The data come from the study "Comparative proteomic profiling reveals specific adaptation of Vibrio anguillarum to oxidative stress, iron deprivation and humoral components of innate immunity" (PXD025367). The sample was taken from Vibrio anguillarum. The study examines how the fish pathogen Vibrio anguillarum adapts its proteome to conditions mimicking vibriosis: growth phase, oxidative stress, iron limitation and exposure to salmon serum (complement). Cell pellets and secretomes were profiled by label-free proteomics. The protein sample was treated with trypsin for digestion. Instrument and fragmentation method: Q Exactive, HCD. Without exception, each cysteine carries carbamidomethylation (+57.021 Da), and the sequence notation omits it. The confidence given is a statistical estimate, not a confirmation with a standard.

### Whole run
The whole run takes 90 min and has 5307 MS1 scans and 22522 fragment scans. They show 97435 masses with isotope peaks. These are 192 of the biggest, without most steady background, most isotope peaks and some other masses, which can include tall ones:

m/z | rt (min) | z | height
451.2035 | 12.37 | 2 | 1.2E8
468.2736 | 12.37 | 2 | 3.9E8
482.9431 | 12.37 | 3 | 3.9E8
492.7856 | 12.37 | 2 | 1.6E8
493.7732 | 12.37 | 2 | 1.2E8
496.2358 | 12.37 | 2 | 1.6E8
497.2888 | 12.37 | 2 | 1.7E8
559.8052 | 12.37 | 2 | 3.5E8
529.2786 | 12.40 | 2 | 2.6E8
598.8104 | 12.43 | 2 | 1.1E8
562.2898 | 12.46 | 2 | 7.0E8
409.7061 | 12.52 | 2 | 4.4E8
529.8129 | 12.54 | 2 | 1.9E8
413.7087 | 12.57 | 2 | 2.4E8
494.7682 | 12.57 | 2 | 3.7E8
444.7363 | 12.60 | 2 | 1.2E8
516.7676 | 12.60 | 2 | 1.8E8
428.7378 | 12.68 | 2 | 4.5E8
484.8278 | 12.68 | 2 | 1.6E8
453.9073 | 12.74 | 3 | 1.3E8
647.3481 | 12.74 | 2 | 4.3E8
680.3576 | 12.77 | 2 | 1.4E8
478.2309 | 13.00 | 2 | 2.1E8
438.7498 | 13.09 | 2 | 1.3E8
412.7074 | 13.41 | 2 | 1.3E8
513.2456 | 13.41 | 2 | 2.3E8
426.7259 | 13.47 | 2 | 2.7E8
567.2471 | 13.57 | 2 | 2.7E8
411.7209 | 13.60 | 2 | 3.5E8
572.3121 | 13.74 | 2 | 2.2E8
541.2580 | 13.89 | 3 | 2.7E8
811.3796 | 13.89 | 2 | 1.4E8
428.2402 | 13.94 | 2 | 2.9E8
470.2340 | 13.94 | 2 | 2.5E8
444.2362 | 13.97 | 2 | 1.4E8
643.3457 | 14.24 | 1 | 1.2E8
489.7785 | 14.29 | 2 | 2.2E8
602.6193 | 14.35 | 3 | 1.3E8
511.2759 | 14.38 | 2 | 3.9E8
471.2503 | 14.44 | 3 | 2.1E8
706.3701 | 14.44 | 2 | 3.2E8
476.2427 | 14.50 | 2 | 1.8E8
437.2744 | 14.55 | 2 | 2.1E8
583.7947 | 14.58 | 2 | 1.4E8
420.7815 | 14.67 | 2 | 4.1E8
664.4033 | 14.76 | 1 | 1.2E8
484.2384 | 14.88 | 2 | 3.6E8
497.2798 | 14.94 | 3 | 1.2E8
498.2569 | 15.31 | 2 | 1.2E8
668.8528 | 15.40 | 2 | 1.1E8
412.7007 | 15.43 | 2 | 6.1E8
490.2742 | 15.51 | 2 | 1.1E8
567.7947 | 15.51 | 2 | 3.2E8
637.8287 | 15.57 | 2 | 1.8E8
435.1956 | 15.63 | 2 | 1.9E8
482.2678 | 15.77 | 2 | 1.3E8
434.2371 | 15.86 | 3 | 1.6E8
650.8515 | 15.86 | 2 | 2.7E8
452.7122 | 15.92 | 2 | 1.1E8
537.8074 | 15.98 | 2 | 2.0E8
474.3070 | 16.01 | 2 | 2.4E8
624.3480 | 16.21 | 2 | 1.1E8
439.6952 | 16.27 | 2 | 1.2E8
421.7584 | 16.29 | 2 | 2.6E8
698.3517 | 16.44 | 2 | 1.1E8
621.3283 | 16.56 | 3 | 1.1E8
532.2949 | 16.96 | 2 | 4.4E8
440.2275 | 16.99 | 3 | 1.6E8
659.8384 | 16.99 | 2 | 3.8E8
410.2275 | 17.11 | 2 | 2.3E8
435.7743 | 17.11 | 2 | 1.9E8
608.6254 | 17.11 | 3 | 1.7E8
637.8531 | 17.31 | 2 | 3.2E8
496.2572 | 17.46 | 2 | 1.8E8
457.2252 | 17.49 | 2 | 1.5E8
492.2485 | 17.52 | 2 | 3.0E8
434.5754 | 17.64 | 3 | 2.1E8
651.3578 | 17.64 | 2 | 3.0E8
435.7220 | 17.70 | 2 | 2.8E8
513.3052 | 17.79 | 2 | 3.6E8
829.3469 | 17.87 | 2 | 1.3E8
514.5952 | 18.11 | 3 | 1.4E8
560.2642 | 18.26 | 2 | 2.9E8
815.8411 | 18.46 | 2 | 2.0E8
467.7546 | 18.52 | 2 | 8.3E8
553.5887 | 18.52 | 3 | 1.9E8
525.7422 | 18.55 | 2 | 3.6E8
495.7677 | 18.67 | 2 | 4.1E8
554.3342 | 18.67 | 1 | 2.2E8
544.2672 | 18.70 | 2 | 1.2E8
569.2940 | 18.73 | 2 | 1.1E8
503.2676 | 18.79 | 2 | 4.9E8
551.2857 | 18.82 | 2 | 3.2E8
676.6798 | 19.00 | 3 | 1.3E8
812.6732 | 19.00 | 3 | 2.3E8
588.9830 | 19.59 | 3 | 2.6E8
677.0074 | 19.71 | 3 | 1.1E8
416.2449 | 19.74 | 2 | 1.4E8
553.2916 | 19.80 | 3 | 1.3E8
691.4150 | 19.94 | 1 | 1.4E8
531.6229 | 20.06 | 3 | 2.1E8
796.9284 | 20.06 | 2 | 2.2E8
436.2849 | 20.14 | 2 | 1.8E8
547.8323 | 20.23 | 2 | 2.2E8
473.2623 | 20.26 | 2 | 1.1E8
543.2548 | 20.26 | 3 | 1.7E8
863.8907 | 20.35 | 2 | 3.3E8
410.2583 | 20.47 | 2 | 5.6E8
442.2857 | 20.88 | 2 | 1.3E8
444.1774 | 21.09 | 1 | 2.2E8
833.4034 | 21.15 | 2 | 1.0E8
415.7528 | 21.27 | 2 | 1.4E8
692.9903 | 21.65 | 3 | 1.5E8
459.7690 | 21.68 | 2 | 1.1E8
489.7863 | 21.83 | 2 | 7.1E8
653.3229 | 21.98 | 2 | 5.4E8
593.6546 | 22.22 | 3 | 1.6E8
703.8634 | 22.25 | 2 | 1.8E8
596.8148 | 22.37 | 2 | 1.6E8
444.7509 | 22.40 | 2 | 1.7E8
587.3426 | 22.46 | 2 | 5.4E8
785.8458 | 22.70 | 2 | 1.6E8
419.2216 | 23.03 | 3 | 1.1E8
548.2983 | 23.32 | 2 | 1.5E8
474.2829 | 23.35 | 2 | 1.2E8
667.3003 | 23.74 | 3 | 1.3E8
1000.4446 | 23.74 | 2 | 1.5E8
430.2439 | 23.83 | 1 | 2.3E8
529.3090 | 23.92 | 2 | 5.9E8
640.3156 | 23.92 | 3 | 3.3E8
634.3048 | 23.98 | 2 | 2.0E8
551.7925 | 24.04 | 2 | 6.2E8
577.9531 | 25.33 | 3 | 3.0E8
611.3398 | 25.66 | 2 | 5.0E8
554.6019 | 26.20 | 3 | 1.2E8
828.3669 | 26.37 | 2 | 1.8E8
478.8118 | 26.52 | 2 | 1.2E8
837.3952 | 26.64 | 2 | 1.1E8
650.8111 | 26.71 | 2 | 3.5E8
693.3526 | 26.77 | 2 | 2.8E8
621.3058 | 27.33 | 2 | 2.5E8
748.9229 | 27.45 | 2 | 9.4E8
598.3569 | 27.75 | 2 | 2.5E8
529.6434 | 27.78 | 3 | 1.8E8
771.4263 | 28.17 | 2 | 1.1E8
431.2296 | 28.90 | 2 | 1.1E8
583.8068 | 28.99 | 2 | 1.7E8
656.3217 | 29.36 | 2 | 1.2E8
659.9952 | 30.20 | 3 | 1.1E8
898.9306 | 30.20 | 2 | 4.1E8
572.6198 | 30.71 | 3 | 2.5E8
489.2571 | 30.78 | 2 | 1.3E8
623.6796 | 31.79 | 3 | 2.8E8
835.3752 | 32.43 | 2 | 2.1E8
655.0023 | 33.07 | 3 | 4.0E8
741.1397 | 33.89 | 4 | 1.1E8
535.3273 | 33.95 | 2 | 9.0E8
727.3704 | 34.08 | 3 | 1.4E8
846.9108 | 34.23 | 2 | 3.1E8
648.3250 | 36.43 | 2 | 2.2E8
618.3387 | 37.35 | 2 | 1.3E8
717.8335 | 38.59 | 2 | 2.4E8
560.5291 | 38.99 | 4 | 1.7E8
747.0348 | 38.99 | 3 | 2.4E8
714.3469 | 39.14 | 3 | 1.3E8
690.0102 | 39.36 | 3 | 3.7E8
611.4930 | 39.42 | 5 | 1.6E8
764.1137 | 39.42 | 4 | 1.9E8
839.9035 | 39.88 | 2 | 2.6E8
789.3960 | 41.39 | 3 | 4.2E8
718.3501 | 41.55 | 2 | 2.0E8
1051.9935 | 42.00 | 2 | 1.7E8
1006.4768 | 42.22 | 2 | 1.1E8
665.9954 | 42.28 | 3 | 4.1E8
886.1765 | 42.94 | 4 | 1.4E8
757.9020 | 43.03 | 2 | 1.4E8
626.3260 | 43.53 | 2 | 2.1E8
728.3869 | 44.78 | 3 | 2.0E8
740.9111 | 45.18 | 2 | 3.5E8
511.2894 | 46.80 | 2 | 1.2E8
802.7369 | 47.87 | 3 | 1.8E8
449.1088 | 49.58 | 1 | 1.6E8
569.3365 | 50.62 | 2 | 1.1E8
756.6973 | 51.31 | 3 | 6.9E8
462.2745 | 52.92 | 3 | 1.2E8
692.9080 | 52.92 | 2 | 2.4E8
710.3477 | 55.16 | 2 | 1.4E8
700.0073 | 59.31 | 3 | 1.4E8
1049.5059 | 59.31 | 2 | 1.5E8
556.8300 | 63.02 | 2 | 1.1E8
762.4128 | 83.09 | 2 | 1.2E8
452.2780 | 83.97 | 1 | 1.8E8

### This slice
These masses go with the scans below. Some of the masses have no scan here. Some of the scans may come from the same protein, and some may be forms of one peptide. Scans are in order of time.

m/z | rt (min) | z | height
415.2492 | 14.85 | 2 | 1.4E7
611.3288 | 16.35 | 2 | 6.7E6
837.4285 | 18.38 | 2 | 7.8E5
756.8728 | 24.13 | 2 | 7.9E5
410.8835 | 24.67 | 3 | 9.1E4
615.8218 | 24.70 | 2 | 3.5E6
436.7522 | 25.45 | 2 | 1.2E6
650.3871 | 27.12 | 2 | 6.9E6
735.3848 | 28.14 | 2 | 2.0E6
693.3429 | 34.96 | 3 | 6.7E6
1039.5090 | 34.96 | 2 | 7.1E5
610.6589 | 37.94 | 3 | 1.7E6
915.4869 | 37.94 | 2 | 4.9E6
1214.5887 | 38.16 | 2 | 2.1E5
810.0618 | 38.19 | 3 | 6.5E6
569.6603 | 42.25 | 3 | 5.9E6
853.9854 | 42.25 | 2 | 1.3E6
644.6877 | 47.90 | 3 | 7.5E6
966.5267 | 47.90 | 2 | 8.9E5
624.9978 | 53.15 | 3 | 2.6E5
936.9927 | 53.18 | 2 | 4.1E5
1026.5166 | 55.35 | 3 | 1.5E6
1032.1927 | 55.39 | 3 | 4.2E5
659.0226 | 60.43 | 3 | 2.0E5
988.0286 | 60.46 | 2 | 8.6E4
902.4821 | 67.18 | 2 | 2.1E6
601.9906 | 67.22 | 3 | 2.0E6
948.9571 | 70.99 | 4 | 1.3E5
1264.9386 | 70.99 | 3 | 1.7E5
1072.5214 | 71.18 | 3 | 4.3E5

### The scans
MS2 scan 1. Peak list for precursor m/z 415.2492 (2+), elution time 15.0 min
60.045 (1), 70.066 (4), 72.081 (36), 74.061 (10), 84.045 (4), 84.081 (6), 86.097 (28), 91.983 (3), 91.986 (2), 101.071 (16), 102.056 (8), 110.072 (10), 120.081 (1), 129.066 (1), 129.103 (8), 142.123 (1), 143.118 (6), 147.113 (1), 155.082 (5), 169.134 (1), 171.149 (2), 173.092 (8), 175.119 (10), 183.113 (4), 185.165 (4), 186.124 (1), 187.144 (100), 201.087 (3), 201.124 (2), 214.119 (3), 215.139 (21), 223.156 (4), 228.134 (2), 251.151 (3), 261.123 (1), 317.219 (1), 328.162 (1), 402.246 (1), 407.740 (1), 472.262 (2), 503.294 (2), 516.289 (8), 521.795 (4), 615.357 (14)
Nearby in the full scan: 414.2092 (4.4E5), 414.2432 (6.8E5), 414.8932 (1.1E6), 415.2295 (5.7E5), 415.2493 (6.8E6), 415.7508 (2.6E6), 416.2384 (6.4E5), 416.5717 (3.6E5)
Candidate peptides:
* TLVNNLR (prob. 40%)
Ion assignments:
ion	m/z
immonium V	72.081
a1	74.061
immonium L/I	86.097
y1	175.119
internal VN-CO	186.124
a2	187.144
internal VN	214.119
b2	215.139
internal NL	228.134
internal VNN	328.162
y3	402.246
y4	516.289
y5	615.357

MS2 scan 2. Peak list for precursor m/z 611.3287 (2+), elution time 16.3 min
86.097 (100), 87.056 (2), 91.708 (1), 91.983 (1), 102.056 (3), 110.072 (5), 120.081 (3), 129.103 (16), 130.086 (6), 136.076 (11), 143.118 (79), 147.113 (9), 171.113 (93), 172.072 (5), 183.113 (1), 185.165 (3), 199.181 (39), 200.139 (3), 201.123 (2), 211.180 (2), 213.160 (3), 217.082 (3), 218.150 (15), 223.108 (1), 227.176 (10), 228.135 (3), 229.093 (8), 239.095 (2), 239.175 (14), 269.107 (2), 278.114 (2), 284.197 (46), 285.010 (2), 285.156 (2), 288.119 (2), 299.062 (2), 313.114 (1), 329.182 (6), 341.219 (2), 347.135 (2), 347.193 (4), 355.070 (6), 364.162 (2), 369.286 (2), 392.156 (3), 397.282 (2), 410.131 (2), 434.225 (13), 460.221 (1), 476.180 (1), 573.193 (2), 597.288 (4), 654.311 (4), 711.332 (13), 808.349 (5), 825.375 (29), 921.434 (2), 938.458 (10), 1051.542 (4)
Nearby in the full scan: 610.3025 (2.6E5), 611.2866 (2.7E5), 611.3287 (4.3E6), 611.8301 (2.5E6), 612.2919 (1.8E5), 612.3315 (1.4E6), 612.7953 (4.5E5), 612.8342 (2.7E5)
Candidate peptides:
* AVLINGGYSEAK (prob. 99%)
Ion assignments:
ion	m/z
immonium L/I	86.097
immonium N	87.056
immonium E	102.056
y1-H2O	129.103
y1-NH3	130.086
immonium Y	136.076
a2	143.118
y1	147.113
b2	171.113
internal NG	172.072
internal VL-CO	185.165
internal LI-CO	199.181
y2-H2O	200.139
y2-NH3	201.123
internal VL	213.160
internal SE	217.082
y2	218.150
internal LI	227.176
internal IN	228.135
internal NGG	229.093
internal GGY	278.114
b3	284.197
internal ING	285.156
internal SEA	288.119
y3-H2O	329.182
internal LIN	341.219
y3	347.193
a4	369.286
internal NGGY	392.156
b4	397.282
y4	434.225
y5	597.288
y6	654.311
y7	711.332
y8-NH3	808.349
y8	825.375
y9-NH3	921.434
y9	938.458
y10	1051.542

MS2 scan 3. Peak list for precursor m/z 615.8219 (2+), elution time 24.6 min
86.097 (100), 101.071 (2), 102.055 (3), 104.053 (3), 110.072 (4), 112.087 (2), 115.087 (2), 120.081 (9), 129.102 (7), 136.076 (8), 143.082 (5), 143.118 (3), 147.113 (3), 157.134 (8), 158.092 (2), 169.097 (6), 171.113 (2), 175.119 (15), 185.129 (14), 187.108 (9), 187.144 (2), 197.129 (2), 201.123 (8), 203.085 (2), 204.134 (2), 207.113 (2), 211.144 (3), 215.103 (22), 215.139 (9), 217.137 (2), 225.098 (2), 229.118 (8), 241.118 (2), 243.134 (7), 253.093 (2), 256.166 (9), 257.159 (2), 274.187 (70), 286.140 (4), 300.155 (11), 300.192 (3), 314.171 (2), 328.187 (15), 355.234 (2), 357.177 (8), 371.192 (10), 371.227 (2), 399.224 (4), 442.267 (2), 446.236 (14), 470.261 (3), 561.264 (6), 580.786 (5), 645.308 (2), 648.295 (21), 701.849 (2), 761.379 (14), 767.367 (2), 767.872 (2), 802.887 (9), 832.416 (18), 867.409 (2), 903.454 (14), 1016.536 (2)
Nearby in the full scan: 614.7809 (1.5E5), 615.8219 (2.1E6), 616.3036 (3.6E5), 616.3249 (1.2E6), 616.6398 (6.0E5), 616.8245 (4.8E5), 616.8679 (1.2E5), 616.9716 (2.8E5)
Candidate peptides:
* VDIAALSDGDVR (prob. 99%)
Ion assignments:
ion	m/z
immonium L/I	86.097
immonium R-NH3	112.087
internal AA-CO	115.087
internal AA	143.082
internal IA-CO	157.134
y1-NH3	158.092
y1	175.119
internal IA	185.129
a2	187.108
internal LS	201.123
b2	215.103
internal DI	229.118
internal IAA	256.166
y2-NH3	257.159
y2	274.187
internal DIA	300.155
a3	300.192
b3	328.187
internal DIAA	371.192
a4	371.227
b4	399.224
a5	442.267
y4	446.236
b5	470.261
y5	561.264
y6	648.295
y7	761.379
y8	832.416
y9	903.454
y10	1016.536

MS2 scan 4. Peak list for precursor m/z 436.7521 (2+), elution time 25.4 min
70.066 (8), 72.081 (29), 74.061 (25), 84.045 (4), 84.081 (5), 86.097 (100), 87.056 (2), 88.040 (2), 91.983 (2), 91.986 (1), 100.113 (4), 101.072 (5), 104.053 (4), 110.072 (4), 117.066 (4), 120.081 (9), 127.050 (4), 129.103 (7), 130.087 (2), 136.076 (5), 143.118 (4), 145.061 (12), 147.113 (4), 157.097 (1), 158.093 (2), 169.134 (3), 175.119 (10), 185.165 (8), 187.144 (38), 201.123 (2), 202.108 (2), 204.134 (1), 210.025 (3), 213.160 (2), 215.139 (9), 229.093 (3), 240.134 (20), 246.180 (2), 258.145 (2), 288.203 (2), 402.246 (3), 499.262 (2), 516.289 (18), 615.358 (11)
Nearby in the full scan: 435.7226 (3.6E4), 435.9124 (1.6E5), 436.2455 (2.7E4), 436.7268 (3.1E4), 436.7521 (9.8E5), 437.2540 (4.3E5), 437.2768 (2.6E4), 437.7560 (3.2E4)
Candidate peptides:
* (+43.01)-TLVNNLR (prob. 90%)
Ion assignments:
ion	m/z
immonium V	72.081
immonium T	74.061
immonium L/I	86.097
immonium N	87.056
a1	117.066
b1	145.061
y1-NH3	158.093
y1	175.119
internal LV-CO	185.165
internal LV	213.160
internal NN	229.093
b2-H2O	240.134
b2	258.145
y2	288.203
y3	402.246
y4-NH3	499.262
y4	516.289
y5	615.358

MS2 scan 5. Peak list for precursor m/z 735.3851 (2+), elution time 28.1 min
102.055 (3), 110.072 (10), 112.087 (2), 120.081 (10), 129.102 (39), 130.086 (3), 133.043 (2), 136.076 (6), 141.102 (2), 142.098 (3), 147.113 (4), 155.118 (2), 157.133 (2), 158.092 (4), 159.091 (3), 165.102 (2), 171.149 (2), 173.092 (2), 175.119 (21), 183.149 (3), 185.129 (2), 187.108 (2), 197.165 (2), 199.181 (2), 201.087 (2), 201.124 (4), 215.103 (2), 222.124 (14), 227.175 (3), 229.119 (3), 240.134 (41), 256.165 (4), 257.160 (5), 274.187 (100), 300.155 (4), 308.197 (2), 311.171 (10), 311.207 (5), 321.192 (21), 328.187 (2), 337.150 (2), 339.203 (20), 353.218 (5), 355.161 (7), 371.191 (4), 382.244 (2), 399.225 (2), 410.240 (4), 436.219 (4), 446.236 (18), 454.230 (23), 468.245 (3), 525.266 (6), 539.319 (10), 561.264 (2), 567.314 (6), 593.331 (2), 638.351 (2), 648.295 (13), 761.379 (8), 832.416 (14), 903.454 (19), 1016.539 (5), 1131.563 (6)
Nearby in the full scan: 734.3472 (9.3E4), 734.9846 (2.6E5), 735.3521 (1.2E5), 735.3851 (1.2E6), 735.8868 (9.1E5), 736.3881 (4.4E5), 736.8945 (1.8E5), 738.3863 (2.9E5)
Against scan 3, the neutral mass is about 239.13 Da heavier. Shared peaks include scan 3's y2, y4, y5, y6, y7, y8, y9 and y10. Moved by the same mass: scan 3's b2 to 454.230 (b4 here), b3 to 567.314 (b5 here), b4 to 638.351 (b6 here).
Candidate peptides:
* (-17.03)-QKVDIAALSDGDVR (prob. 99%)
Ion assignments:
ion	m/z
immonium R-NH3	112.087
internal IA-CO	157.133
y1-NH3	158.092
y1	175.119
internal IA	185.129
internal VD-CO	187.108
internal LS	201.124
internal VD	215.103
b2-H2O	222.124
internal DI	229.119
b2	240.134
internal IAA	256.165
y2-NH3	257.160
y2	274.187
internal DIA	300.155
a3	311.207
b3-H2O	321.192
internal VDI	328.187
b3	339.203
internal DIAA	371.191
internal VDIA	399.225
b4-H2O	436.219
y4	446.236
b4	454.230
a5	539.319
y5	561.264
b5	567.314
b6	638.351
y6	648.295
y7	761.379
y8	832.416
y9	903.454
y10	1016.539
y11	1131.563

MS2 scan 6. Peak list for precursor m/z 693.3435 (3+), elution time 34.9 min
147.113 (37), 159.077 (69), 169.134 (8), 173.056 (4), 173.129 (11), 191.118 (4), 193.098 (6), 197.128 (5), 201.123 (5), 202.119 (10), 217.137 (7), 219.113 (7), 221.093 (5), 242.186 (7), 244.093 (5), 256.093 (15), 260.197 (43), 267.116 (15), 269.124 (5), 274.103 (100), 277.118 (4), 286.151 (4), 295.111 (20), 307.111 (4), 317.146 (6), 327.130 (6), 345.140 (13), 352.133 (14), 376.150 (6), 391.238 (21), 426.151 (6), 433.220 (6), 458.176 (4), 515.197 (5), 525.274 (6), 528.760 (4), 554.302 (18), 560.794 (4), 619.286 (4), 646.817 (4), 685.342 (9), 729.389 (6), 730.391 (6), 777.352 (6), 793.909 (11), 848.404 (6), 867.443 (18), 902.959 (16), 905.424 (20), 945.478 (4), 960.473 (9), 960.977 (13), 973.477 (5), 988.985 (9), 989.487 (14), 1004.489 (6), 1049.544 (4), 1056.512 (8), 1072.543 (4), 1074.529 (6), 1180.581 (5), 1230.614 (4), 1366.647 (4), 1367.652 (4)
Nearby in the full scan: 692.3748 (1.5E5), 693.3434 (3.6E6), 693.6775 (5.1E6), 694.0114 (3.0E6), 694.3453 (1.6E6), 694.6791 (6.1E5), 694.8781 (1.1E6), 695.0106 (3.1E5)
Candidate peptides:
* TGDAFERPVTVGYMYMLK (prob. 99%)
Ion assignments:
ion	m/z
y1	147.113
b2	159.077
internal PV-CO	169.134
internal GD	173.056
internal VT-CO	173.129
internal AF-CO	191.118
internal GY-CO	193.098
internal PV	197.128
internal VT	201.123
internal AF	219.113
internal GY	221.093
y2-H2O	242.186
internal GDA	244.093
b3-H2O	256.093
y2	260.197
internal YM-CO	267.116
b3	274.103
internal FE	277.118
internal ER	286.151
internal YM	295.111
a4	317.146
b4-H2O	327.130
b4	345.140
internal GYM	352.133
y3	391.238
internal MYM	426.151
internal FER	433.220
internal YMY	458.176
internal GYMY	515.197
b10-H2O++	528.760
y4	554.302
y5	685.342
y12++	729.389
b7	777.352
y13++	793.909
y6	848.404
y14++	867.443
y15++	902.959
y7	905.424
a9	945.478
y16++	960.473
y16++ isotope	960.977
b9	973.477
y17++	988.985
y17++ isotope	989.487
y8	1004.489
b10-H2O	1056.512
b10	1074.529
b12	1230.614

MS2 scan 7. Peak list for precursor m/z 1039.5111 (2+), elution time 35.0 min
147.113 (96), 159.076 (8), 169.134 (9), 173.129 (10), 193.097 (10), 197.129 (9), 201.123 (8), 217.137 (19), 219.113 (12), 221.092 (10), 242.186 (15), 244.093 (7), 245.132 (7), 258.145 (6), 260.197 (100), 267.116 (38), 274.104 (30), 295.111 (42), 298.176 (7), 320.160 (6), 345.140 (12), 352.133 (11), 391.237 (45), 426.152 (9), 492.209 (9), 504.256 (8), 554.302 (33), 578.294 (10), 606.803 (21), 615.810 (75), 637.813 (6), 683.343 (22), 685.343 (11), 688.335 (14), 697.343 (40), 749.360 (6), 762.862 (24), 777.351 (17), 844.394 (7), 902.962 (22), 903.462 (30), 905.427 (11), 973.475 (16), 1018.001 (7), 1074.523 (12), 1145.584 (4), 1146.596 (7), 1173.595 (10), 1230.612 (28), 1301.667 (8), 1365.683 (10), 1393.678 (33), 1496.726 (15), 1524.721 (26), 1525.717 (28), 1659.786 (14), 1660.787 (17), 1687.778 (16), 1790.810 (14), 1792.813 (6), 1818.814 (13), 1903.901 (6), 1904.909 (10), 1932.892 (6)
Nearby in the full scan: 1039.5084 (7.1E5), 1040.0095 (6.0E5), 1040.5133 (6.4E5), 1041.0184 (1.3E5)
The same neutral mass as scan 6, at another charge and at about the same time. The peaks in common include that scan's b12, y1, y2, y3, y4, y5, y7 and y15++.
Candidate peptides:
* TGDAFERPVTVGYMYMLK (prob. 99%)
Ion assignments:
ion	m/z
y1	147.113
b2	159.076
internal PV-CO	169.134
internal VT-CO	173.129
internal GY-CO	193.097
internal PV	197.129
internal VT	201.123
internal ML-CO	217.137
internal AF	219.113
internal GY	221.092
y2-H2O	242.186
internal GDA	244.093
internal ML	245.132
internal TVG	258.145
y2	260.197
internal YM-CO	267.116
b3	274.104
internal YM	295.111
internal PVT	298.176
internal VGY	320.160
b4	345.140
internal GYM	352.133
y3	391.237
internal MYM	426.152
b5	492.209
internal AFER	504.256
y4	554.302
b11-H2O++	578.294
b12-H2O++	606.803
b12++	615.810
y5	685.343
b13-H2O++	688.335
b13++	697.343
a7	749.360
b14++	762.862
b7	777.351
b15++	844.394
y15++	902.962
y15++ isotope	903.462
y7	905.427
b9	973.475
b10	1074.523
b11	1173.595
b12	1230.612
y11	1301.667
a13	1365.683
b13	1393.678
a14	1496.726
b14	1524.721
b14 isotope	1525.717
a15	1659.786
a15 isotope	1660.787
b15	1687.778
b16	1818.814

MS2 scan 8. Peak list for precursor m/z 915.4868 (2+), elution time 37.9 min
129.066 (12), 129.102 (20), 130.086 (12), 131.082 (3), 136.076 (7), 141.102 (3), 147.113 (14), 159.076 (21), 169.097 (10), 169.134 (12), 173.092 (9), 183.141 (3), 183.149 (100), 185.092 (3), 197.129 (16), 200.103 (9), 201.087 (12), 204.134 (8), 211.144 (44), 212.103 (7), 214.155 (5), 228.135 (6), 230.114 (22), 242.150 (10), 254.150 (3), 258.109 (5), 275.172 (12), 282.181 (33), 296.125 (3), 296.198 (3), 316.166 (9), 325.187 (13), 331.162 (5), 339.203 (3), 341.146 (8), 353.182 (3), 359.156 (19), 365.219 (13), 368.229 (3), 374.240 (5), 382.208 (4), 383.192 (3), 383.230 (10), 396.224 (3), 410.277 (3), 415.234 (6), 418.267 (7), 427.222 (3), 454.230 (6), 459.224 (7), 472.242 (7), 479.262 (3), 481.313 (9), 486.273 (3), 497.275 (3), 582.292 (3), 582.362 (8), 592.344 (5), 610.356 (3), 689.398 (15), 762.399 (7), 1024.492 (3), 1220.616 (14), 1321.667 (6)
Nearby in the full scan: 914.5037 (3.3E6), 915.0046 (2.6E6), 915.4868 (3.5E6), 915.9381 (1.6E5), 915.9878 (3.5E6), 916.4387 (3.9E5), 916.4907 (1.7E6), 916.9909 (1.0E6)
Candidate peptides:
* GGLPIATPVFDGASEASIK (prob. 90%)
Ion assignments:
ion	m/z
y1-H2O	129.102
y1-NH3	130.086
y1	147.113
b3	228.135
b4	325.187
y4	418.267
a7	582.362
b7-H2O	592.344
b7	610.356
b8-H2O	689.398
y8	762.399
y10	1024.492
y12	1220.616
y13	1321.667
Probably co-isolated: TGAEIQIAAANVPAFVAGK (2+), giving b2 159.076, y2 204.134, b3 230.114, y3 275.172, b4 359.156, y4 374.240, b5 472.242

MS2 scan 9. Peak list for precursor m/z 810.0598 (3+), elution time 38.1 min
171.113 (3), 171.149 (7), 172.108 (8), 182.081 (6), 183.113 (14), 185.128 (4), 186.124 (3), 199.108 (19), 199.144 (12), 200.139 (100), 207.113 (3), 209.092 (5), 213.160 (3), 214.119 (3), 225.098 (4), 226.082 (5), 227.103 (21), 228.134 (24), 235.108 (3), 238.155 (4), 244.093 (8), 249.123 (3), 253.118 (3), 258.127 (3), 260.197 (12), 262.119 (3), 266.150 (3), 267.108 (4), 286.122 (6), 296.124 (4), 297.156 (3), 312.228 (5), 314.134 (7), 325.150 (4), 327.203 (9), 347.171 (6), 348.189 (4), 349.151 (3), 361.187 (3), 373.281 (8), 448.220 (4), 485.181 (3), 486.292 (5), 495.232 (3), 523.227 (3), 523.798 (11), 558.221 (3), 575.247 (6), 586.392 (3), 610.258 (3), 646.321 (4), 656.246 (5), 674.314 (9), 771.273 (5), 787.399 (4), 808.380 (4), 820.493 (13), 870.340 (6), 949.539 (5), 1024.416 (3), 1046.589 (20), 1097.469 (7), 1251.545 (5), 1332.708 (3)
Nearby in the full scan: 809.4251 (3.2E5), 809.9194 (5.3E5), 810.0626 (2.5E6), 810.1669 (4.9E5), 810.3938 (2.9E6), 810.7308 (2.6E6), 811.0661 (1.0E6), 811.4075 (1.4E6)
Candidate peptides:
* NIVDGNHSMEPGMPESFNVLLK (prob. 90%)
Ion assignments:
ion	m/z
internal NV-CO	186.124
internal EP-CO	199.108
a2	200.139
internal SF-CO	207.113
internal EP-H2O	209.092
internal IV	213.160
internal NV	214.119
internal HS	225.098
internal EP	227.103
b2	228.134
internal SF	235.108
y2	260.197
internal FN	262.119
internal PGM	286.122
internal PES-H2O	296.124
internal PES	314.134
b3	327.203
internal SFN	349.151
internal FNV	361.187
y3	373.281
internal SFNV	448.220
internal HSME	485.181
y9++	523.798
internal PESFN	575.247
y5	586.392
internal PESFNV	674.314
y14-H2O++	787.399
y7	820.493
y8	949.539
y9	1046.589
b10	1097.469
b12	1251.545

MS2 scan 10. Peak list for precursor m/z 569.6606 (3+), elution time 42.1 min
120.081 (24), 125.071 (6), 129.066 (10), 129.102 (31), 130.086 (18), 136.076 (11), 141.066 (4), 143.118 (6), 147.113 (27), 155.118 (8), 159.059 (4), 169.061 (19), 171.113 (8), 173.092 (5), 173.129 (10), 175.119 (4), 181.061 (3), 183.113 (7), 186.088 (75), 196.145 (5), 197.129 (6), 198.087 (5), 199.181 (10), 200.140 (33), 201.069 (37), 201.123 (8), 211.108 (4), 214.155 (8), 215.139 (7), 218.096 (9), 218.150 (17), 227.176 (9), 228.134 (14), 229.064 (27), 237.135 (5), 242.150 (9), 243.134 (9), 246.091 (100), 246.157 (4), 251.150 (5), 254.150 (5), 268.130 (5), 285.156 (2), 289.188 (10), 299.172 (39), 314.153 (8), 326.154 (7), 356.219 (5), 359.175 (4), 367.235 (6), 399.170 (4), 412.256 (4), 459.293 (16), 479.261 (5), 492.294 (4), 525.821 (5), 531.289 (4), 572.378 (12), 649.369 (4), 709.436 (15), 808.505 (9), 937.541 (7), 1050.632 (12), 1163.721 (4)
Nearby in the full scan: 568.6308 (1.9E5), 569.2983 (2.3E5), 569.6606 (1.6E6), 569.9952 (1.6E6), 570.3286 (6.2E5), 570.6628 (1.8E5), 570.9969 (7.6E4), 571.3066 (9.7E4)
Candidate peptides:
* MNIGQILEVHLGLAAK (prob. 99%)
Ion assignments:
ion	m/z
y1-H2O	129.102
y1-NH3	130.086
y1	147.113
y2-H2O	200.140
y2-NH3	201.123
a2	218.096
y2	218.150
b2-NH3	229.064
internal GLA	242.150
b2	246.091
internal NIG	285.156
y3	289.188
internal IGQ	299.172
internal ILE	356.219
b3	359.175
b4-NH3	399.170
internal IGQI	412.256
y5	459.293
internal LEVH	479.261
y10++	525.821
y6	572.378
y7	709.436
y8	808.505
y9	937.541
y10	1050.632
y11	1163.721

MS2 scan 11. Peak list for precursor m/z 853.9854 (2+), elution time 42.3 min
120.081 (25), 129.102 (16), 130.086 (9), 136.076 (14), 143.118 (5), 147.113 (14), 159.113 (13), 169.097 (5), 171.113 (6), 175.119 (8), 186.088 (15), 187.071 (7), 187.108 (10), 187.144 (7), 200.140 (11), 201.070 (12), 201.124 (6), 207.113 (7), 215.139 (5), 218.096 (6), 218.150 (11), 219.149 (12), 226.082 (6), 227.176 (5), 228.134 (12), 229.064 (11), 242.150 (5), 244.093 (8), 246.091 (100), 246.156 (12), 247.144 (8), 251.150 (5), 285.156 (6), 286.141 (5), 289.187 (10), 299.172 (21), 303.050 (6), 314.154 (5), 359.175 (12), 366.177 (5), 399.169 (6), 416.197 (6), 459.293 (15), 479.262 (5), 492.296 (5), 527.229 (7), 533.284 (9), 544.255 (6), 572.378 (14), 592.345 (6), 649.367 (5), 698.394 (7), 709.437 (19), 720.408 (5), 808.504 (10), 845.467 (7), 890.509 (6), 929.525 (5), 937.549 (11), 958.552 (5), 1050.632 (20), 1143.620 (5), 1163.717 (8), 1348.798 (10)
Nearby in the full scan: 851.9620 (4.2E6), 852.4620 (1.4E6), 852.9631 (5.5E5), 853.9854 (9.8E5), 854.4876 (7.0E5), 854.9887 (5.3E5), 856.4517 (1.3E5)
The same neutral mass as scan 10, in a different charge state and at about the same time. Recurring here: that scan's y3, y5, y6, y7, y8, y9, y10 and y11.
Candidate peptides:
* MNIGQILEVHLGLAAK (prob. 99%)
Ion assignments:
ion	m/z
y1-H2O	129.102
y1-NH3	130.086
internal IG-CO	143.118
y1	147.113
internal IG	171.113
internal GQ	186.088
y2-H2O	200.140
y2-NH3	201.124
a2	218.096
y2	218.150
internal IL	227.176
internal NI	228.134
b2-NH3	229.064
internal QI	242.150
b2	246.091
internal HL	251.150
internal NIG	285.156
y3	289.187
internal IGQ	299.172
b3	359.175
internal EVH	366.177
b4-NH3	399.169
b4	416.197
y5	459.293
internal LEVH	479.262
b5-NH3	527.229
b5	544.255
y6	572.378
y7	709.437
y8	808.504
precursor-NH3++	845.467
y9	937.549
y10	1050.632
y11	1163.717
y13	1348.798

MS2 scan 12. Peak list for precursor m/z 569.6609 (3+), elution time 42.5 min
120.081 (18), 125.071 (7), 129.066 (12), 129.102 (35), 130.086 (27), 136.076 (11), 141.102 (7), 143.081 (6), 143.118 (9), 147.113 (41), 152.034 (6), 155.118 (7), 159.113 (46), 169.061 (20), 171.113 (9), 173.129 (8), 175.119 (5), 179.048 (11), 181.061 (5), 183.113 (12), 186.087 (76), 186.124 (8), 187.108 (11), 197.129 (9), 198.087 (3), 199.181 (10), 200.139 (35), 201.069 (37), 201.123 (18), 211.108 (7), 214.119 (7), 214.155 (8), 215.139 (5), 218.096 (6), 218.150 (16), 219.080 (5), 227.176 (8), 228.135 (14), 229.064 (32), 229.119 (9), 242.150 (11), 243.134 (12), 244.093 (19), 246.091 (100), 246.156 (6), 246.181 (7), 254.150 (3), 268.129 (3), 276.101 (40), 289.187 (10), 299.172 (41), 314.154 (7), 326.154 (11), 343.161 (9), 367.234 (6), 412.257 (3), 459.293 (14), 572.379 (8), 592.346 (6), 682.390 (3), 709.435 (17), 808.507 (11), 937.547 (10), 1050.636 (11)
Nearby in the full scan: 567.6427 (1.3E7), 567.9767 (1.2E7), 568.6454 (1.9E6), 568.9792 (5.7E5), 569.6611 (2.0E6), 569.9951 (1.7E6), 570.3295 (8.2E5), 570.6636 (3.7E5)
The same precursor as scan 10 and at about the same time. Recurring here: that scan's y2, y3, y5, y6, y7, y8, y9 and y10.
Candidate peptides:
* MNIGQILEVHLGLAAK (prob. 99%)
Ion assignments:
ion	m/z
y1-H2O	129.102
y1-NH3	130.086
y1	147.113
y2-H2O	200.139
y2-NH3	201.123
a2	218.096
y2	218.150
b2-NH3	229.064
internal GLA	242.150
b2	246.091
y3	289.187
internal IGQ	299.172
internal IGQI	412.257
y5	459.293
y6	572.379
y7	709.435
y8	808.507
y9	937.547
y10	1050.636

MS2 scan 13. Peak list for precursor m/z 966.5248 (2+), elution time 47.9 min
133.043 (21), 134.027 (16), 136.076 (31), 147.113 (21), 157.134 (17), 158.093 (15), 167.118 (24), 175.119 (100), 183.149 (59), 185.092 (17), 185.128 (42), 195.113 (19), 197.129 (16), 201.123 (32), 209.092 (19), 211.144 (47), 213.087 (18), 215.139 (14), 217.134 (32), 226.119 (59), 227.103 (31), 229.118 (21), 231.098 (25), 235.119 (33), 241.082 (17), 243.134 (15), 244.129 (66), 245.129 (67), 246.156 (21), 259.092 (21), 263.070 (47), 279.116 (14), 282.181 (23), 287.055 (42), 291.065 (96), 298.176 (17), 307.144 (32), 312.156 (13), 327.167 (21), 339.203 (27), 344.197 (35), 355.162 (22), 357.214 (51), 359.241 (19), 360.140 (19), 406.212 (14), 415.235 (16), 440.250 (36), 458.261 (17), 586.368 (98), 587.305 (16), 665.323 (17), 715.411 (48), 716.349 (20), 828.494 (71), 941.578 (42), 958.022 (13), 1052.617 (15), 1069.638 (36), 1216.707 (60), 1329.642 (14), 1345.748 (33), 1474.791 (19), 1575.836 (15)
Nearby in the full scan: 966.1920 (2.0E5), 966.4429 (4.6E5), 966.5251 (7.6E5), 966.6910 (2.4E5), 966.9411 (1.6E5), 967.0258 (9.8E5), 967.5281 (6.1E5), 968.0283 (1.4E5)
Candidate peptides:
* KDLTEEFQILEGGLLAR (prob. 98%)
Ion assignments:
ion	m/z
internal LA-CO	157.134
y1-NH3	158.093
y1	175.119
internal LA	185.128
internal LT-H2O	197.129
internal DL-CO	201.123
internal TE-H2O	213.087
internal LT	215.139
b2-H2O	226.119
b2-NH3	227.103
internal DL	229.118
internal TE	231.098
internal EE-H2O	241.082
internal LE	243.134
b2	244.129
y2	246.156
internal EE	259.092
b3-H2O	339.203
b3	357.214
y3	359.241
internal TEE	360.140
b4-H2O	440.250
b4	458.261
y6	586.368
b5	587.305
y7	715.411
b6	716.349
y8	828.494
y9	941.578
y10-NH3	1052.617
y10	1069.638
y11	1216.707
y12	1345.748
y13	1474.791
y14	1575.836

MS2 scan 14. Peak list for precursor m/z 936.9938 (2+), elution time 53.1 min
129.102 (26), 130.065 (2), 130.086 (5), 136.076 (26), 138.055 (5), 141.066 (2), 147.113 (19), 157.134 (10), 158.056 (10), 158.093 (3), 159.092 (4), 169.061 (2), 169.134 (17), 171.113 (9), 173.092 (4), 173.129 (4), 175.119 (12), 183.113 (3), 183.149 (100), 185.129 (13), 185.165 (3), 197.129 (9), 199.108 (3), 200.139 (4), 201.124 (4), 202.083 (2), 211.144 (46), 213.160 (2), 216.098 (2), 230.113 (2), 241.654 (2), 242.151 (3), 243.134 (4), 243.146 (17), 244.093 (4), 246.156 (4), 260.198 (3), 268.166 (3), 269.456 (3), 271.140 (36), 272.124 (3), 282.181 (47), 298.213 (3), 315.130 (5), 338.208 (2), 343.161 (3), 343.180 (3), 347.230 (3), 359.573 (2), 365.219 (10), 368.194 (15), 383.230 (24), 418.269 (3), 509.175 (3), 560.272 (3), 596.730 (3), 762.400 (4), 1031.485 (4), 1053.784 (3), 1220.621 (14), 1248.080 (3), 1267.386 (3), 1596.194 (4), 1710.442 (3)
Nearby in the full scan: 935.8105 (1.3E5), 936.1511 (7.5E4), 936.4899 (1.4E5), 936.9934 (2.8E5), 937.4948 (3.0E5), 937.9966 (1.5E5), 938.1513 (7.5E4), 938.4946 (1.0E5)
Against scan 8, this peptide measures about 43.01 Da heavier. Recurring here: scan 8's y1, y4, y8 and y12. Moved by the same mass: scan 8's b3 to 271.140, b4 to 368.194.
Candidate peptides:
* (+43.01)-GGLPIATPVFDGASEASIK (prob. 90%)
Ion assignments:
ion	m/z
y1-H2O	129.102
y1-NH3	130.086
y1	147.113
b2	158.056
internal GAS	216.098
a3	243.146
internal DGA	244.093
y2	260.198
internal GLP	268.166
b3	271.140
internal PIA	282.181
y3	347.230
b4	368.194
internal PIAT	383.230
y4	418.269
y8	762.400
y12	1220.621

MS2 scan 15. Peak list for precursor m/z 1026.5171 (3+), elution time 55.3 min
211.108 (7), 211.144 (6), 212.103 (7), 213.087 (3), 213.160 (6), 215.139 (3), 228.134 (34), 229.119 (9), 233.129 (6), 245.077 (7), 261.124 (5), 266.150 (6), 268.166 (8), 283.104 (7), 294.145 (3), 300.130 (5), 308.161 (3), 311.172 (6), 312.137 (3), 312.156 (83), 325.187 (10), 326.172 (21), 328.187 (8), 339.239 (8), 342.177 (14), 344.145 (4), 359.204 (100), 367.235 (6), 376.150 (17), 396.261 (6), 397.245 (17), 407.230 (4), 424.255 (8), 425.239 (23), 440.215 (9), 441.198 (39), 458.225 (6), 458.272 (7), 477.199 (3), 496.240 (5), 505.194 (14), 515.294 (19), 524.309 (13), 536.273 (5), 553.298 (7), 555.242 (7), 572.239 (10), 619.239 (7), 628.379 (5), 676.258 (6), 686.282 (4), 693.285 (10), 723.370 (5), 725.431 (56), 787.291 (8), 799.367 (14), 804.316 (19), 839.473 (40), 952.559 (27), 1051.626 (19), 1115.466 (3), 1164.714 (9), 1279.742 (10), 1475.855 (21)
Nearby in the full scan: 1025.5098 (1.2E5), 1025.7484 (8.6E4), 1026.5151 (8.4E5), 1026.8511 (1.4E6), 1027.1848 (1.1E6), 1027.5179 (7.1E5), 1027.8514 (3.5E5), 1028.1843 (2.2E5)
Candidate peptides:
* INPVEDMPYDENGQPVDIVLNPLGVPSR (prob. 99%)
Ion assignments:
ion	m/z
b2-NH3	211.108
internal PL	211.144
internal NP	212.103
internal IV	213.160
b2	228.134
internal VE	229.119
internal PY-CO	233.129
internal ED	245.077
internal PY	261.124
internal PLG	268.166
internal NGQ	300.130
b3-NH3	308.161
internal NPV	311.172
internal PVD	312.156
b3	325.187
internal PVE	326.172
internal VDI	328.187
y3-NH3	342.177
internal VED	344.145
y3	359.204
internal PLGV	367.235
internal PYD	376.150
a4	396.261
b4-NH3	407.230
b4	424.255
internal PVDI	425.239
internal NPVE	440.215
internal PVED	441.198
y4	458.272
internal PYDE	505.194
y5	515.294
internal PVDIV	524.309
b5-NH3	536.273
b5	553.298
internal PVEDM	572.239
internal PYDEN	619.239
y6	628.379
internal PYDENG	676.258
y7	725.431
b7	799.367
y8	839.473
y9	952.559
y10	1051.626
y11	1164.714
y12	1279.742
y14	1475.855

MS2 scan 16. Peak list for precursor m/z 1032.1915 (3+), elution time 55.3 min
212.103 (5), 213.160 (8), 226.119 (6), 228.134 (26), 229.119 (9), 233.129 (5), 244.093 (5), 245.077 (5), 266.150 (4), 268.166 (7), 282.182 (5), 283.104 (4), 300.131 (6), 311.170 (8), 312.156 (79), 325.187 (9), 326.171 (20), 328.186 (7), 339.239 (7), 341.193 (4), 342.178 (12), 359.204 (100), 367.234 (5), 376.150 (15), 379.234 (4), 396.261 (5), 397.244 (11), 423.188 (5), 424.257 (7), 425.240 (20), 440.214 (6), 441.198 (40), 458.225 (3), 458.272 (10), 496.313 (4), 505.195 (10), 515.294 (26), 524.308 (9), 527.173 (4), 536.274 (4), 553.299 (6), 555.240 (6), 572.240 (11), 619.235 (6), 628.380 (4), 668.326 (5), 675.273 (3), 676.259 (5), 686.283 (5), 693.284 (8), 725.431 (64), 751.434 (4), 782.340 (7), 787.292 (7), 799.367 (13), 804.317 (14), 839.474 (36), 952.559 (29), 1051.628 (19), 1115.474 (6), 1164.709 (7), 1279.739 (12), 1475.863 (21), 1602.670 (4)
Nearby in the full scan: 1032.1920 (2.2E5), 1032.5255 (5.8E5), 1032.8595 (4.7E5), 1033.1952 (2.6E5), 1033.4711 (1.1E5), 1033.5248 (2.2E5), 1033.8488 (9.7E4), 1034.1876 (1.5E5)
Candidate peptides:
* INPVEDM(+15.99)PYDENGQPVDIVLNPLGVPSR with an M+1 precursor (prob. 40%)
* INPVEDMP(+15.99)YDENGQPVDIVLNPLGVPSR with an M+1 precursor (prob. 30%)
* INPVEDM(+15.99)PYDEN(+0.98)GQPVDIVLNPLGVPSR (prob. 15%)
* INPVEDMPYDENGQP(+15.99)VDIVLNPLGVPSR with an M+1 precursor (prob. 5%)
Ion assignments (best match):
ion	m/z
internal NP	212.103
internal IV	213.160
internal QP	226.119
b2	228.134
internal VE	229.119
internal EN	244.093
internal ED	245.077
internal PLG	268.166
internal NGQ	300.131
internal NPV	311.170
internal PVD	312.156
b3	325.187
internal PVE	326.171
internal VDI	328.186
y3-H2O	341.193
y3-NH3	342.178
y3	359.204
internal PLGV	367.234
internal PYD	376.150
a4	396.261
b4	424.257
internal PVDI	425.240
internal NPVE	440.214
internal PVED	441.198
y4	458.272
internal PYDE	505.195
y5	515.294
internal PVDIV	524.308
b5-NH3	536.274
b5	553.299
internal PYDEN	619.235
y6	628.380
b6	668.326
internal PYDENG	676.259
y7	725.431
y8	839.474
y9	952.559
y10	1051.628
y11	1164.709
y12	1279.739
y14	1475.863

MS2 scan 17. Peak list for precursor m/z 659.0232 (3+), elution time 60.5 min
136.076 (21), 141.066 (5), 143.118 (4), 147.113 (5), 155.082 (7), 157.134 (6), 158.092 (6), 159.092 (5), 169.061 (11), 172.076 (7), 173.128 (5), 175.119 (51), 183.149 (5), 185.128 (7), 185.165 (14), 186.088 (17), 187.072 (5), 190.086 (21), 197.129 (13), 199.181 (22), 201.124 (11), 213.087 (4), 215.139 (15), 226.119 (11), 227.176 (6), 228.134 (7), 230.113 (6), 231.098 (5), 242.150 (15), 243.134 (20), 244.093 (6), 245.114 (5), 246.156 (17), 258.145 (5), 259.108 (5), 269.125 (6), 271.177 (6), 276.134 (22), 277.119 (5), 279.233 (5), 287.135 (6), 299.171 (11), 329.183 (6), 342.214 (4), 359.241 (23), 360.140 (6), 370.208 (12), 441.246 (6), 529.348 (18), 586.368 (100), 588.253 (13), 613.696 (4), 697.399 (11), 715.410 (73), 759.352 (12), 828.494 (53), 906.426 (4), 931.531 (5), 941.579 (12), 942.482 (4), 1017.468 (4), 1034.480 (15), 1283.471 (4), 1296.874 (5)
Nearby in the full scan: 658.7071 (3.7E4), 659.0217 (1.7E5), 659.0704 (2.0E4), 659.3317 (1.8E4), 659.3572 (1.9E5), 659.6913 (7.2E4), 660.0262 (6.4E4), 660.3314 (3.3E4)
Compared with scan 13, this peptide measures about 43.01 Da heavier. Recurring here: scan 13's y1, y2, y3, y6, y7, y8 and y9. Moved by the same mass: that scan's b2 to 287.135, b6 to 759.352.
Candidate peptides:
* (+43.01)-KDLTEEFQILEGGLLAR (prob. 90%)
Ion assignments:
ion	m/z
internal LA-CO	157.134
y1-NH3	158.092
internal EG-H2O	169.061
y1	175.119
internal LA	185.128
internal EG	187.072
internal LT-H2O	197.129
internal IL-CO	199.181
internal TE-H2O	213.087
internal LT	215.139
internal IL	227.176
internal GGL	228.134
internal TE	231.098
internal QI	242.150
internal LE	243.134
internal EGG	244.093
y2	246.156
internal EF-H2O	259.108
b2-H2O	269.125
internal FQ	276.134
internal EF	277.119
b2	287.135
y3-NH3	342.214
y3	359.241
internal TEE	360.140
y5	529.348
y6	586.368
y7-H2O	697.399
y7	715.410
b6	759.352
y8	828.494
b7	906.426
y9	941.579
b8	1034.480

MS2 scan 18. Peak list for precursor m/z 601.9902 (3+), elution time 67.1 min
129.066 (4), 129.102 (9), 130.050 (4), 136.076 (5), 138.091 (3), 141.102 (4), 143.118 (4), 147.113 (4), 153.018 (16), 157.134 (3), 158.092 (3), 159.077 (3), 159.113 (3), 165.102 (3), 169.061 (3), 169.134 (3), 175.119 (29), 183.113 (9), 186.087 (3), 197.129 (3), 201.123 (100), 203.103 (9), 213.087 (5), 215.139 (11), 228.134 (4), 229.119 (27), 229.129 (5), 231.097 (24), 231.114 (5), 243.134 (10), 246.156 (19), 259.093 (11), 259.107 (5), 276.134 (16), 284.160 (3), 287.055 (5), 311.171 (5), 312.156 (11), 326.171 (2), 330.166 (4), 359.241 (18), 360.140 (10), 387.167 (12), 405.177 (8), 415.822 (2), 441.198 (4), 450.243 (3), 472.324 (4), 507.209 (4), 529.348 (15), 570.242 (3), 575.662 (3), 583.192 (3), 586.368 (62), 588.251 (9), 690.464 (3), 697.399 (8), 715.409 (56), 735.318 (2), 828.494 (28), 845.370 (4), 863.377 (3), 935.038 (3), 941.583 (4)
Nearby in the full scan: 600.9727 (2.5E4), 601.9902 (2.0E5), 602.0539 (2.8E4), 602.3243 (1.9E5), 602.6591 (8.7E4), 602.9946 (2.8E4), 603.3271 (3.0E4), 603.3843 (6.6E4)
Compared with scan 13, this peptide measures about 128.09 Da lighter. Shared peaks include that scan's y1, y2, y3, y6, y7, y8 and y9. Shifted by that mass: that scan's b4 to 330.166 (b3 here), b6 to 588.251 (b5 here).
Candidate peptides:
* DLTEEFQILEGGLLAR (prob. 99%)
Ion assignments:
ion	m/z
y1-NH3	158.092
y1	175.119
internal LT-H2O	197.129
a2	201.123
internal TE-CO	203.103
internal TE-H2O	213.087
internal LT	215.139
internal GGL	228.134
b2	229.119
y2-NH3	229.129
internal TE	231.097
internal LE	243.134
y2	246.156
internal EE	259.093
internal FQ	276.134
b3-H2O	312.156
b3	330.166
y3	359.241
internal TEE	360.140
internal EFQ-H2O	387.167
internal EFQ	405.177
b4-H2O	441.198
y4	472.324
internal TEEF	507.209
y5	529.348
b5-H2O	570.242
y6	586.368
b5	588.251
y7-H2O	697.399
y7	715.409
b6	735.318
y8	828.494
b7-H2O	845.370
b7	863.377
y9	941.583

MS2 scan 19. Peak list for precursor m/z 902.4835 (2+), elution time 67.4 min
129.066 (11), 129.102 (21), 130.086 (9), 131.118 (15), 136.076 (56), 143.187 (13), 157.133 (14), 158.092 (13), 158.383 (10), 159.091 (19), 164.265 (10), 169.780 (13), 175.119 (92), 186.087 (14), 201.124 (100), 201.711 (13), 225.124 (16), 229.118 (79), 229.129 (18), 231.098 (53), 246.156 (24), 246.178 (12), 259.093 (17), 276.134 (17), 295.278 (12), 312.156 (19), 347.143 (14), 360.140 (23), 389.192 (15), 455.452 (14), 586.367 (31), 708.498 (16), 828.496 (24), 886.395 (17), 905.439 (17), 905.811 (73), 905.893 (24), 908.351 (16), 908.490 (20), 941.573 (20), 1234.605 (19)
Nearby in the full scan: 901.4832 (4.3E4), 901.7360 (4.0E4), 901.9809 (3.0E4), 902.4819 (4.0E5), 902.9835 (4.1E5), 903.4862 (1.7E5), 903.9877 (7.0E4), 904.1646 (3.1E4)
The same neutral mass as scan 18, in a different charge state and at about the same time. Recurring here: scan 18's b2, y1, y2, y6, y8 and y9.
Candidate peptides:
* DLTEEFQILEGGLLAR (prob. 90%)
Ion assignments:
ion	m/z
y1-NH3	158.092
y1	175.119
a2	201.124
b2	229.118
y2-NH3	229.129
internal TE	231.098
y2	246.156
internal EE	259.093
internal FQ	276.134
b3-H2O	312.156
internal TEE	360.140
y6	586.367
y8	828.496
y9	941.573

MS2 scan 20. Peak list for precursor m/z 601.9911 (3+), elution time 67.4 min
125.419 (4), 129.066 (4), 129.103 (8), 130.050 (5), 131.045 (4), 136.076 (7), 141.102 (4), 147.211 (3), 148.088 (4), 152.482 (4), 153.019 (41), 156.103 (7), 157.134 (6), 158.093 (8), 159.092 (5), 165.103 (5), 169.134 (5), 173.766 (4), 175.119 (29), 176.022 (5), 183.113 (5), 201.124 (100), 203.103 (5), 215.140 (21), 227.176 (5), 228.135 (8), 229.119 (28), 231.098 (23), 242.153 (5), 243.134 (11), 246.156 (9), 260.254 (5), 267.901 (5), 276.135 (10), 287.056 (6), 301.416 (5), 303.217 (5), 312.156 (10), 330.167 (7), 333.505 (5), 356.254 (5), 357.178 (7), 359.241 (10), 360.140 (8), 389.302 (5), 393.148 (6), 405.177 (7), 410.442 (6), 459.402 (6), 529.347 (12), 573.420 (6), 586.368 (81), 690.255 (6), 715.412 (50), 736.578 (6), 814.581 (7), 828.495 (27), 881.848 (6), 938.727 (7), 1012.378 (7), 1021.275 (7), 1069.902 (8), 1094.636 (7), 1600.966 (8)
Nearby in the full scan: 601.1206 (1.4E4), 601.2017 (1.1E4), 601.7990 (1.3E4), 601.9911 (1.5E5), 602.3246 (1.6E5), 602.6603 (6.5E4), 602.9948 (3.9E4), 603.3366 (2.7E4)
Same neutral mass as scan 19, in a different charge state and at about the same time. The peaks in common include scan 19's b2, y1, y2, y6 and y8.
Candidate peptides:
* DLTEEFQILEGGLLAR (prob. 99%)
Ion assignments:
ion	m/z
y1-NH3	158.093
y1	175.119
a2	201.124
internal TE-CO	203.103
internal LT	215.140
internal IL	227.176
internal GGL	228.135
b2	229.119
internal TE	231.098
internal LE	243.134
y2	246.156
internal FQ	276.135
b3-H2O	312.156
b3	330.167
internal LEGG	357.178
y3	359.241
internal TEE	360.140
internal EFQ	405.177
y5	529.347
y6	586.368
y7	715.412
y8	828.495

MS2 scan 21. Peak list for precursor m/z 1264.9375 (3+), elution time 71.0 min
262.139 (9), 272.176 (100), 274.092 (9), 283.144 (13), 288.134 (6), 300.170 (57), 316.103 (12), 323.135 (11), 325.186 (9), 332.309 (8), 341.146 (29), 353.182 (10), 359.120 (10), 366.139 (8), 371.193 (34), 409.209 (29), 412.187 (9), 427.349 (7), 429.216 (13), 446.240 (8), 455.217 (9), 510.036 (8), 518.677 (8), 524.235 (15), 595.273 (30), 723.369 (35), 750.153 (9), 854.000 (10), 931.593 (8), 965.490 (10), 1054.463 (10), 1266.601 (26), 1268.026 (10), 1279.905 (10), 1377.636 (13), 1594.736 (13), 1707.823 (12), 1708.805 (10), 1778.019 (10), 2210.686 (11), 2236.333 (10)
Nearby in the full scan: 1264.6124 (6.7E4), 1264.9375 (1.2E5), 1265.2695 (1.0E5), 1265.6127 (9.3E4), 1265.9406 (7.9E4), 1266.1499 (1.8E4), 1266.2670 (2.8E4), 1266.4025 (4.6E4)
Candidate peptides:
* WLEQTLENDELQSQLEQLAEQWDELKADFDK with an M+1 precursor (prob. 55%)
* WLEQTLEN(+0.98)DELQSQLEQLAEQWDELKADFDK (prob. 15%)
Ion assignments (best match):
ion	m/z
y2	262.139
a2	272.176
b2	300.170
y6-H2O++	353.182
internal END	359.120
internal LEQ	371.193
y3	409.209
b3	429.216
y4	524.235
y5	595.273
y6	723.369
y8	965.490
y10	1266.601
y11-NH3	1377.636
y13	1594.736
y14	1707.823

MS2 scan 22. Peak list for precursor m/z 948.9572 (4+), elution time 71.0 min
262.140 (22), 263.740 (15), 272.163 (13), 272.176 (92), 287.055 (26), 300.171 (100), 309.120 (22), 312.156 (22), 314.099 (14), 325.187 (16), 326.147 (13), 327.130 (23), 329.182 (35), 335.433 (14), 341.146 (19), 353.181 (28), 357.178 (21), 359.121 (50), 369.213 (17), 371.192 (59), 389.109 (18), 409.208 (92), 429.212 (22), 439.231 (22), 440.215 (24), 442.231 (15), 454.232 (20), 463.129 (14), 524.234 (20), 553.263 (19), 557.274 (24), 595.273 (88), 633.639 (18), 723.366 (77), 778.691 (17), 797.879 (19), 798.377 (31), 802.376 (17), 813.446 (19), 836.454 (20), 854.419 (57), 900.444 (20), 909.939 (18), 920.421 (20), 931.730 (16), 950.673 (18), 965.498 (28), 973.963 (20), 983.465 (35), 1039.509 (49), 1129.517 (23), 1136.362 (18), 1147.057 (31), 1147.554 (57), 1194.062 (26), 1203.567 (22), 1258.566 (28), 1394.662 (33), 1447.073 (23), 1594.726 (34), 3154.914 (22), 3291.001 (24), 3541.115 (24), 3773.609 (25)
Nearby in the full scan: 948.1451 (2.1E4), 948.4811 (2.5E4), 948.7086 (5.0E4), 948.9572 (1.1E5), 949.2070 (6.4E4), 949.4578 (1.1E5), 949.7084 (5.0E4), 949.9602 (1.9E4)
Candidate peptides:
* WLEQTLENDELQSQLEQLAEQWDELKADFDK with an M+1 precursor (prob. 95%)
Ion assignments:
ion	m/z
y2	262.140
a2	272.176
b2	300.171
internal LQS	329.182
y6-H2O++	353.181
internal LEN	357.178
internal END	359.121
internal LEQ	371.192
y3	409.208
b3	429.212
internal EQLA	442.231
y4	524.234
b4	557.274
y5	595.273
y6	723.366
y13++	797.879
y13++ isotope	798.377
y7	836.454
y14++	854.419
b7	900.444
y15-NH3++	909.939
y8	965.498
y16-H2O++	973.963
y17++	1039.509
b9	1129.517
y19++	1147.057
y19++ isotope	1147.554
b10	1258.566
y11	1394.662
y13	1594.726

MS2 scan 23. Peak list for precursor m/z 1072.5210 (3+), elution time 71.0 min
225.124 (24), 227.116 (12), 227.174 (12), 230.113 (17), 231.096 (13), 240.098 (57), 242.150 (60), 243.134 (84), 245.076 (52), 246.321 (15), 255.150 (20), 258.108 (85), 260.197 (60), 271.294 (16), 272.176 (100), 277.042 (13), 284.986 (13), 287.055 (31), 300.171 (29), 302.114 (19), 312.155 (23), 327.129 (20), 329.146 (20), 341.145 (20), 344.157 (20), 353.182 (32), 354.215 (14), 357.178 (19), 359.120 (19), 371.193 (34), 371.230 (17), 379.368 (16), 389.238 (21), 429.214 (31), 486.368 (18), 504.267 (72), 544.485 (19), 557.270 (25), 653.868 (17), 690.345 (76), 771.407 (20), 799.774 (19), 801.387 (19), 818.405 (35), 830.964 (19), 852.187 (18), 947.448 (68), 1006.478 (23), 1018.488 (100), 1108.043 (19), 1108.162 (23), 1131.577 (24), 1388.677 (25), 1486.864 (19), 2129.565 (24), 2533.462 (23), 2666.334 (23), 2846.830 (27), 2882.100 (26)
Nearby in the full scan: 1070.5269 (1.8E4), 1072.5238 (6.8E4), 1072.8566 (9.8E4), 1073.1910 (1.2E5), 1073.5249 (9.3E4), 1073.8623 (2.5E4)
Candidate peptides:
* WLEQTLENDELQSQLEQLAEQWDELK (prob. 99%)
Ion assignments:
ion	m/z
y2	260.197
a2	272.176
b2	300.171
internal AEQ	329.146
internal QSQ	344.157
internal LEQ-H2O	353.182
internal LEN	357.178
internal END	359.120
internal LEQ	371.193
y3-H2O	371.230
y3	389.238
b3	429.214
y4	504.267
b4	557.270
y5	690.345
b6	771.407
y6-NH3	801.387
y6	818.405
y7	947.448
y8	1018.488
y9	1131.577
y11	1388.677

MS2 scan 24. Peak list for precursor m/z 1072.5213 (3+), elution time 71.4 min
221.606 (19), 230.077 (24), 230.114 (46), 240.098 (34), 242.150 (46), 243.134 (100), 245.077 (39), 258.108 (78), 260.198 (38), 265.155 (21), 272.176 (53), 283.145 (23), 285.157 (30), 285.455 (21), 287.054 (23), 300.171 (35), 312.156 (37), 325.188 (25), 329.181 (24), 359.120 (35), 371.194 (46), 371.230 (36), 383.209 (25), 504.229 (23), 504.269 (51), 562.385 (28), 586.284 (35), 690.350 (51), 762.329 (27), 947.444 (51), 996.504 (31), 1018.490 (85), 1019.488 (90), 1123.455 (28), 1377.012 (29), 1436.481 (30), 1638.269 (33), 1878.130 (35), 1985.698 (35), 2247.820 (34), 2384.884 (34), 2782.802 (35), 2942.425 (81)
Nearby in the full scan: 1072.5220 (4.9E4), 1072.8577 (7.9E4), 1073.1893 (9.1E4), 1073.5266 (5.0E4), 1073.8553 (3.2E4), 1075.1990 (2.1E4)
Same precursor as scan 23 and at about the same time. The peaks in common include scan 23's b2, y2, y4, y5, y7 and y8.
Candidate peptides:
* WLEQTLENDELQSQLEQLAEQWDELK (prob. 60%)
Ion assignments:
ion	m/z
y2	260.198
a2	272.176
b2	300.171
internal LQS	329.181
internal END	359.120
internal LEQ	371.194
y3-H2O	371.230
y4	504.269
y5	690.350
y7	947.444
y8	1018.490
y8 isotope	1019.488

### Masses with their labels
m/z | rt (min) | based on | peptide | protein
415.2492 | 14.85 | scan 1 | TLVNNLR (only a guess) | rpoB, if the peptide is right
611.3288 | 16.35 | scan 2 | AVLINGGYSEAK | rpoB
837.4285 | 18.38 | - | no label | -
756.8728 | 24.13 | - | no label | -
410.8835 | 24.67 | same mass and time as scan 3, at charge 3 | VDIAALSDGDVR | rpoB
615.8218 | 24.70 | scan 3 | VDIAALSDGDVR | rpoB
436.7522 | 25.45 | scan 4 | (+43.01)-TLVNNLR | rpoB
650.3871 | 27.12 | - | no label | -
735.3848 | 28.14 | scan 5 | (-17.03)-QKVDIAALSDGDVR | rpoB
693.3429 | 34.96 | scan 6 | TGDAFERPVTVGYMYMLK | rpoB
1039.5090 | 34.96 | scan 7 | TGDAFERPVTVGYMYMLK | rpoB
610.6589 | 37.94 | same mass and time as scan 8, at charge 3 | GGLPIATPVFDGASEASIK | rpoB
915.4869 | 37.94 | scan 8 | GGLPIATPVFDGASEASIK | rpoB
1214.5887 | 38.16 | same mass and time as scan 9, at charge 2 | NIVDGNHSMEPGMPESFNVLLK | rpoB
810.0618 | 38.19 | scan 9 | NIVDGNHSMEPGMPESFNVLLK | rpoB
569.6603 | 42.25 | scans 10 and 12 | MNIGQILEVHLGLAAK | rpoB
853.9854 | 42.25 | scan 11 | MNIGQILEVHLGLAAK | rpoB
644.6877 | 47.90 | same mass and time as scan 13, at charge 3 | KDLTEEFQILEGGLLAR | rpoB
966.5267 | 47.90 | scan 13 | KDLTEEFQILEGGLLAR | rpoB
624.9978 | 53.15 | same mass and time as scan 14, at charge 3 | (+43.01)-GGLPIATPVFDGASEASIK | rpoB
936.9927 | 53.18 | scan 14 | (+43.01)-GGLPIATPVFDGASEASIK | rpoB
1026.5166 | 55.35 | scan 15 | INPVEDMPYDENGQPVDIVLNPLGVPSR | rpoB
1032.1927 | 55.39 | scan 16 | INPVEDM(+15.99)PYDENGQPVDIVLNPLGVPSR with an M+1 precursor (modification uncertain) | rpoB
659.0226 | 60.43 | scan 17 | (+43.01)-KDLTEEFQILEGGLLAR | rpoB
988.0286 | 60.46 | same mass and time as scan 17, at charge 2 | (+43.01)-KDLTEEFQILEGGLLAR | rpoB
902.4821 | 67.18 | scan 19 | DLTEEFQILEGGLLAR | rpoB
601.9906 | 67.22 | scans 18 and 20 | DLTEEFQILEGGLLAR | rpoB
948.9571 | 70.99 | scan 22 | WLEQTLENDELQSQLEQLAEQWDELKADFDK with an M+1 precursor | rpoB
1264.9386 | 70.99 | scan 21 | WLEQTLENDELQSQLEQLAEQWDELKADFDK with an M+1 precursor (uncertain) | rpoB, if the peptide is right
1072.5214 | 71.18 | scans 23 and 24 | WLEQTLENDELQSQLEQLAEQWDELK | rpoB

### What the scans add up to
- Scans 2, 3, 4, 5, 6, 7, 8, 9, 10, 11, 12, 13, 14, 15, 16, 17, 18, 19, 20, 22 and 23: 13 peptides of DNA-directed RNA polymerase subunit beta (rpoB, A0A1Q1L9C9). These scans cover residues 958-974, 977-988, 997-1027, 1079-1122, 1156-1195, 1216-1233 and 1306-1327 of its 1342 residues. Scans 1, 21 and 24 may belong here too.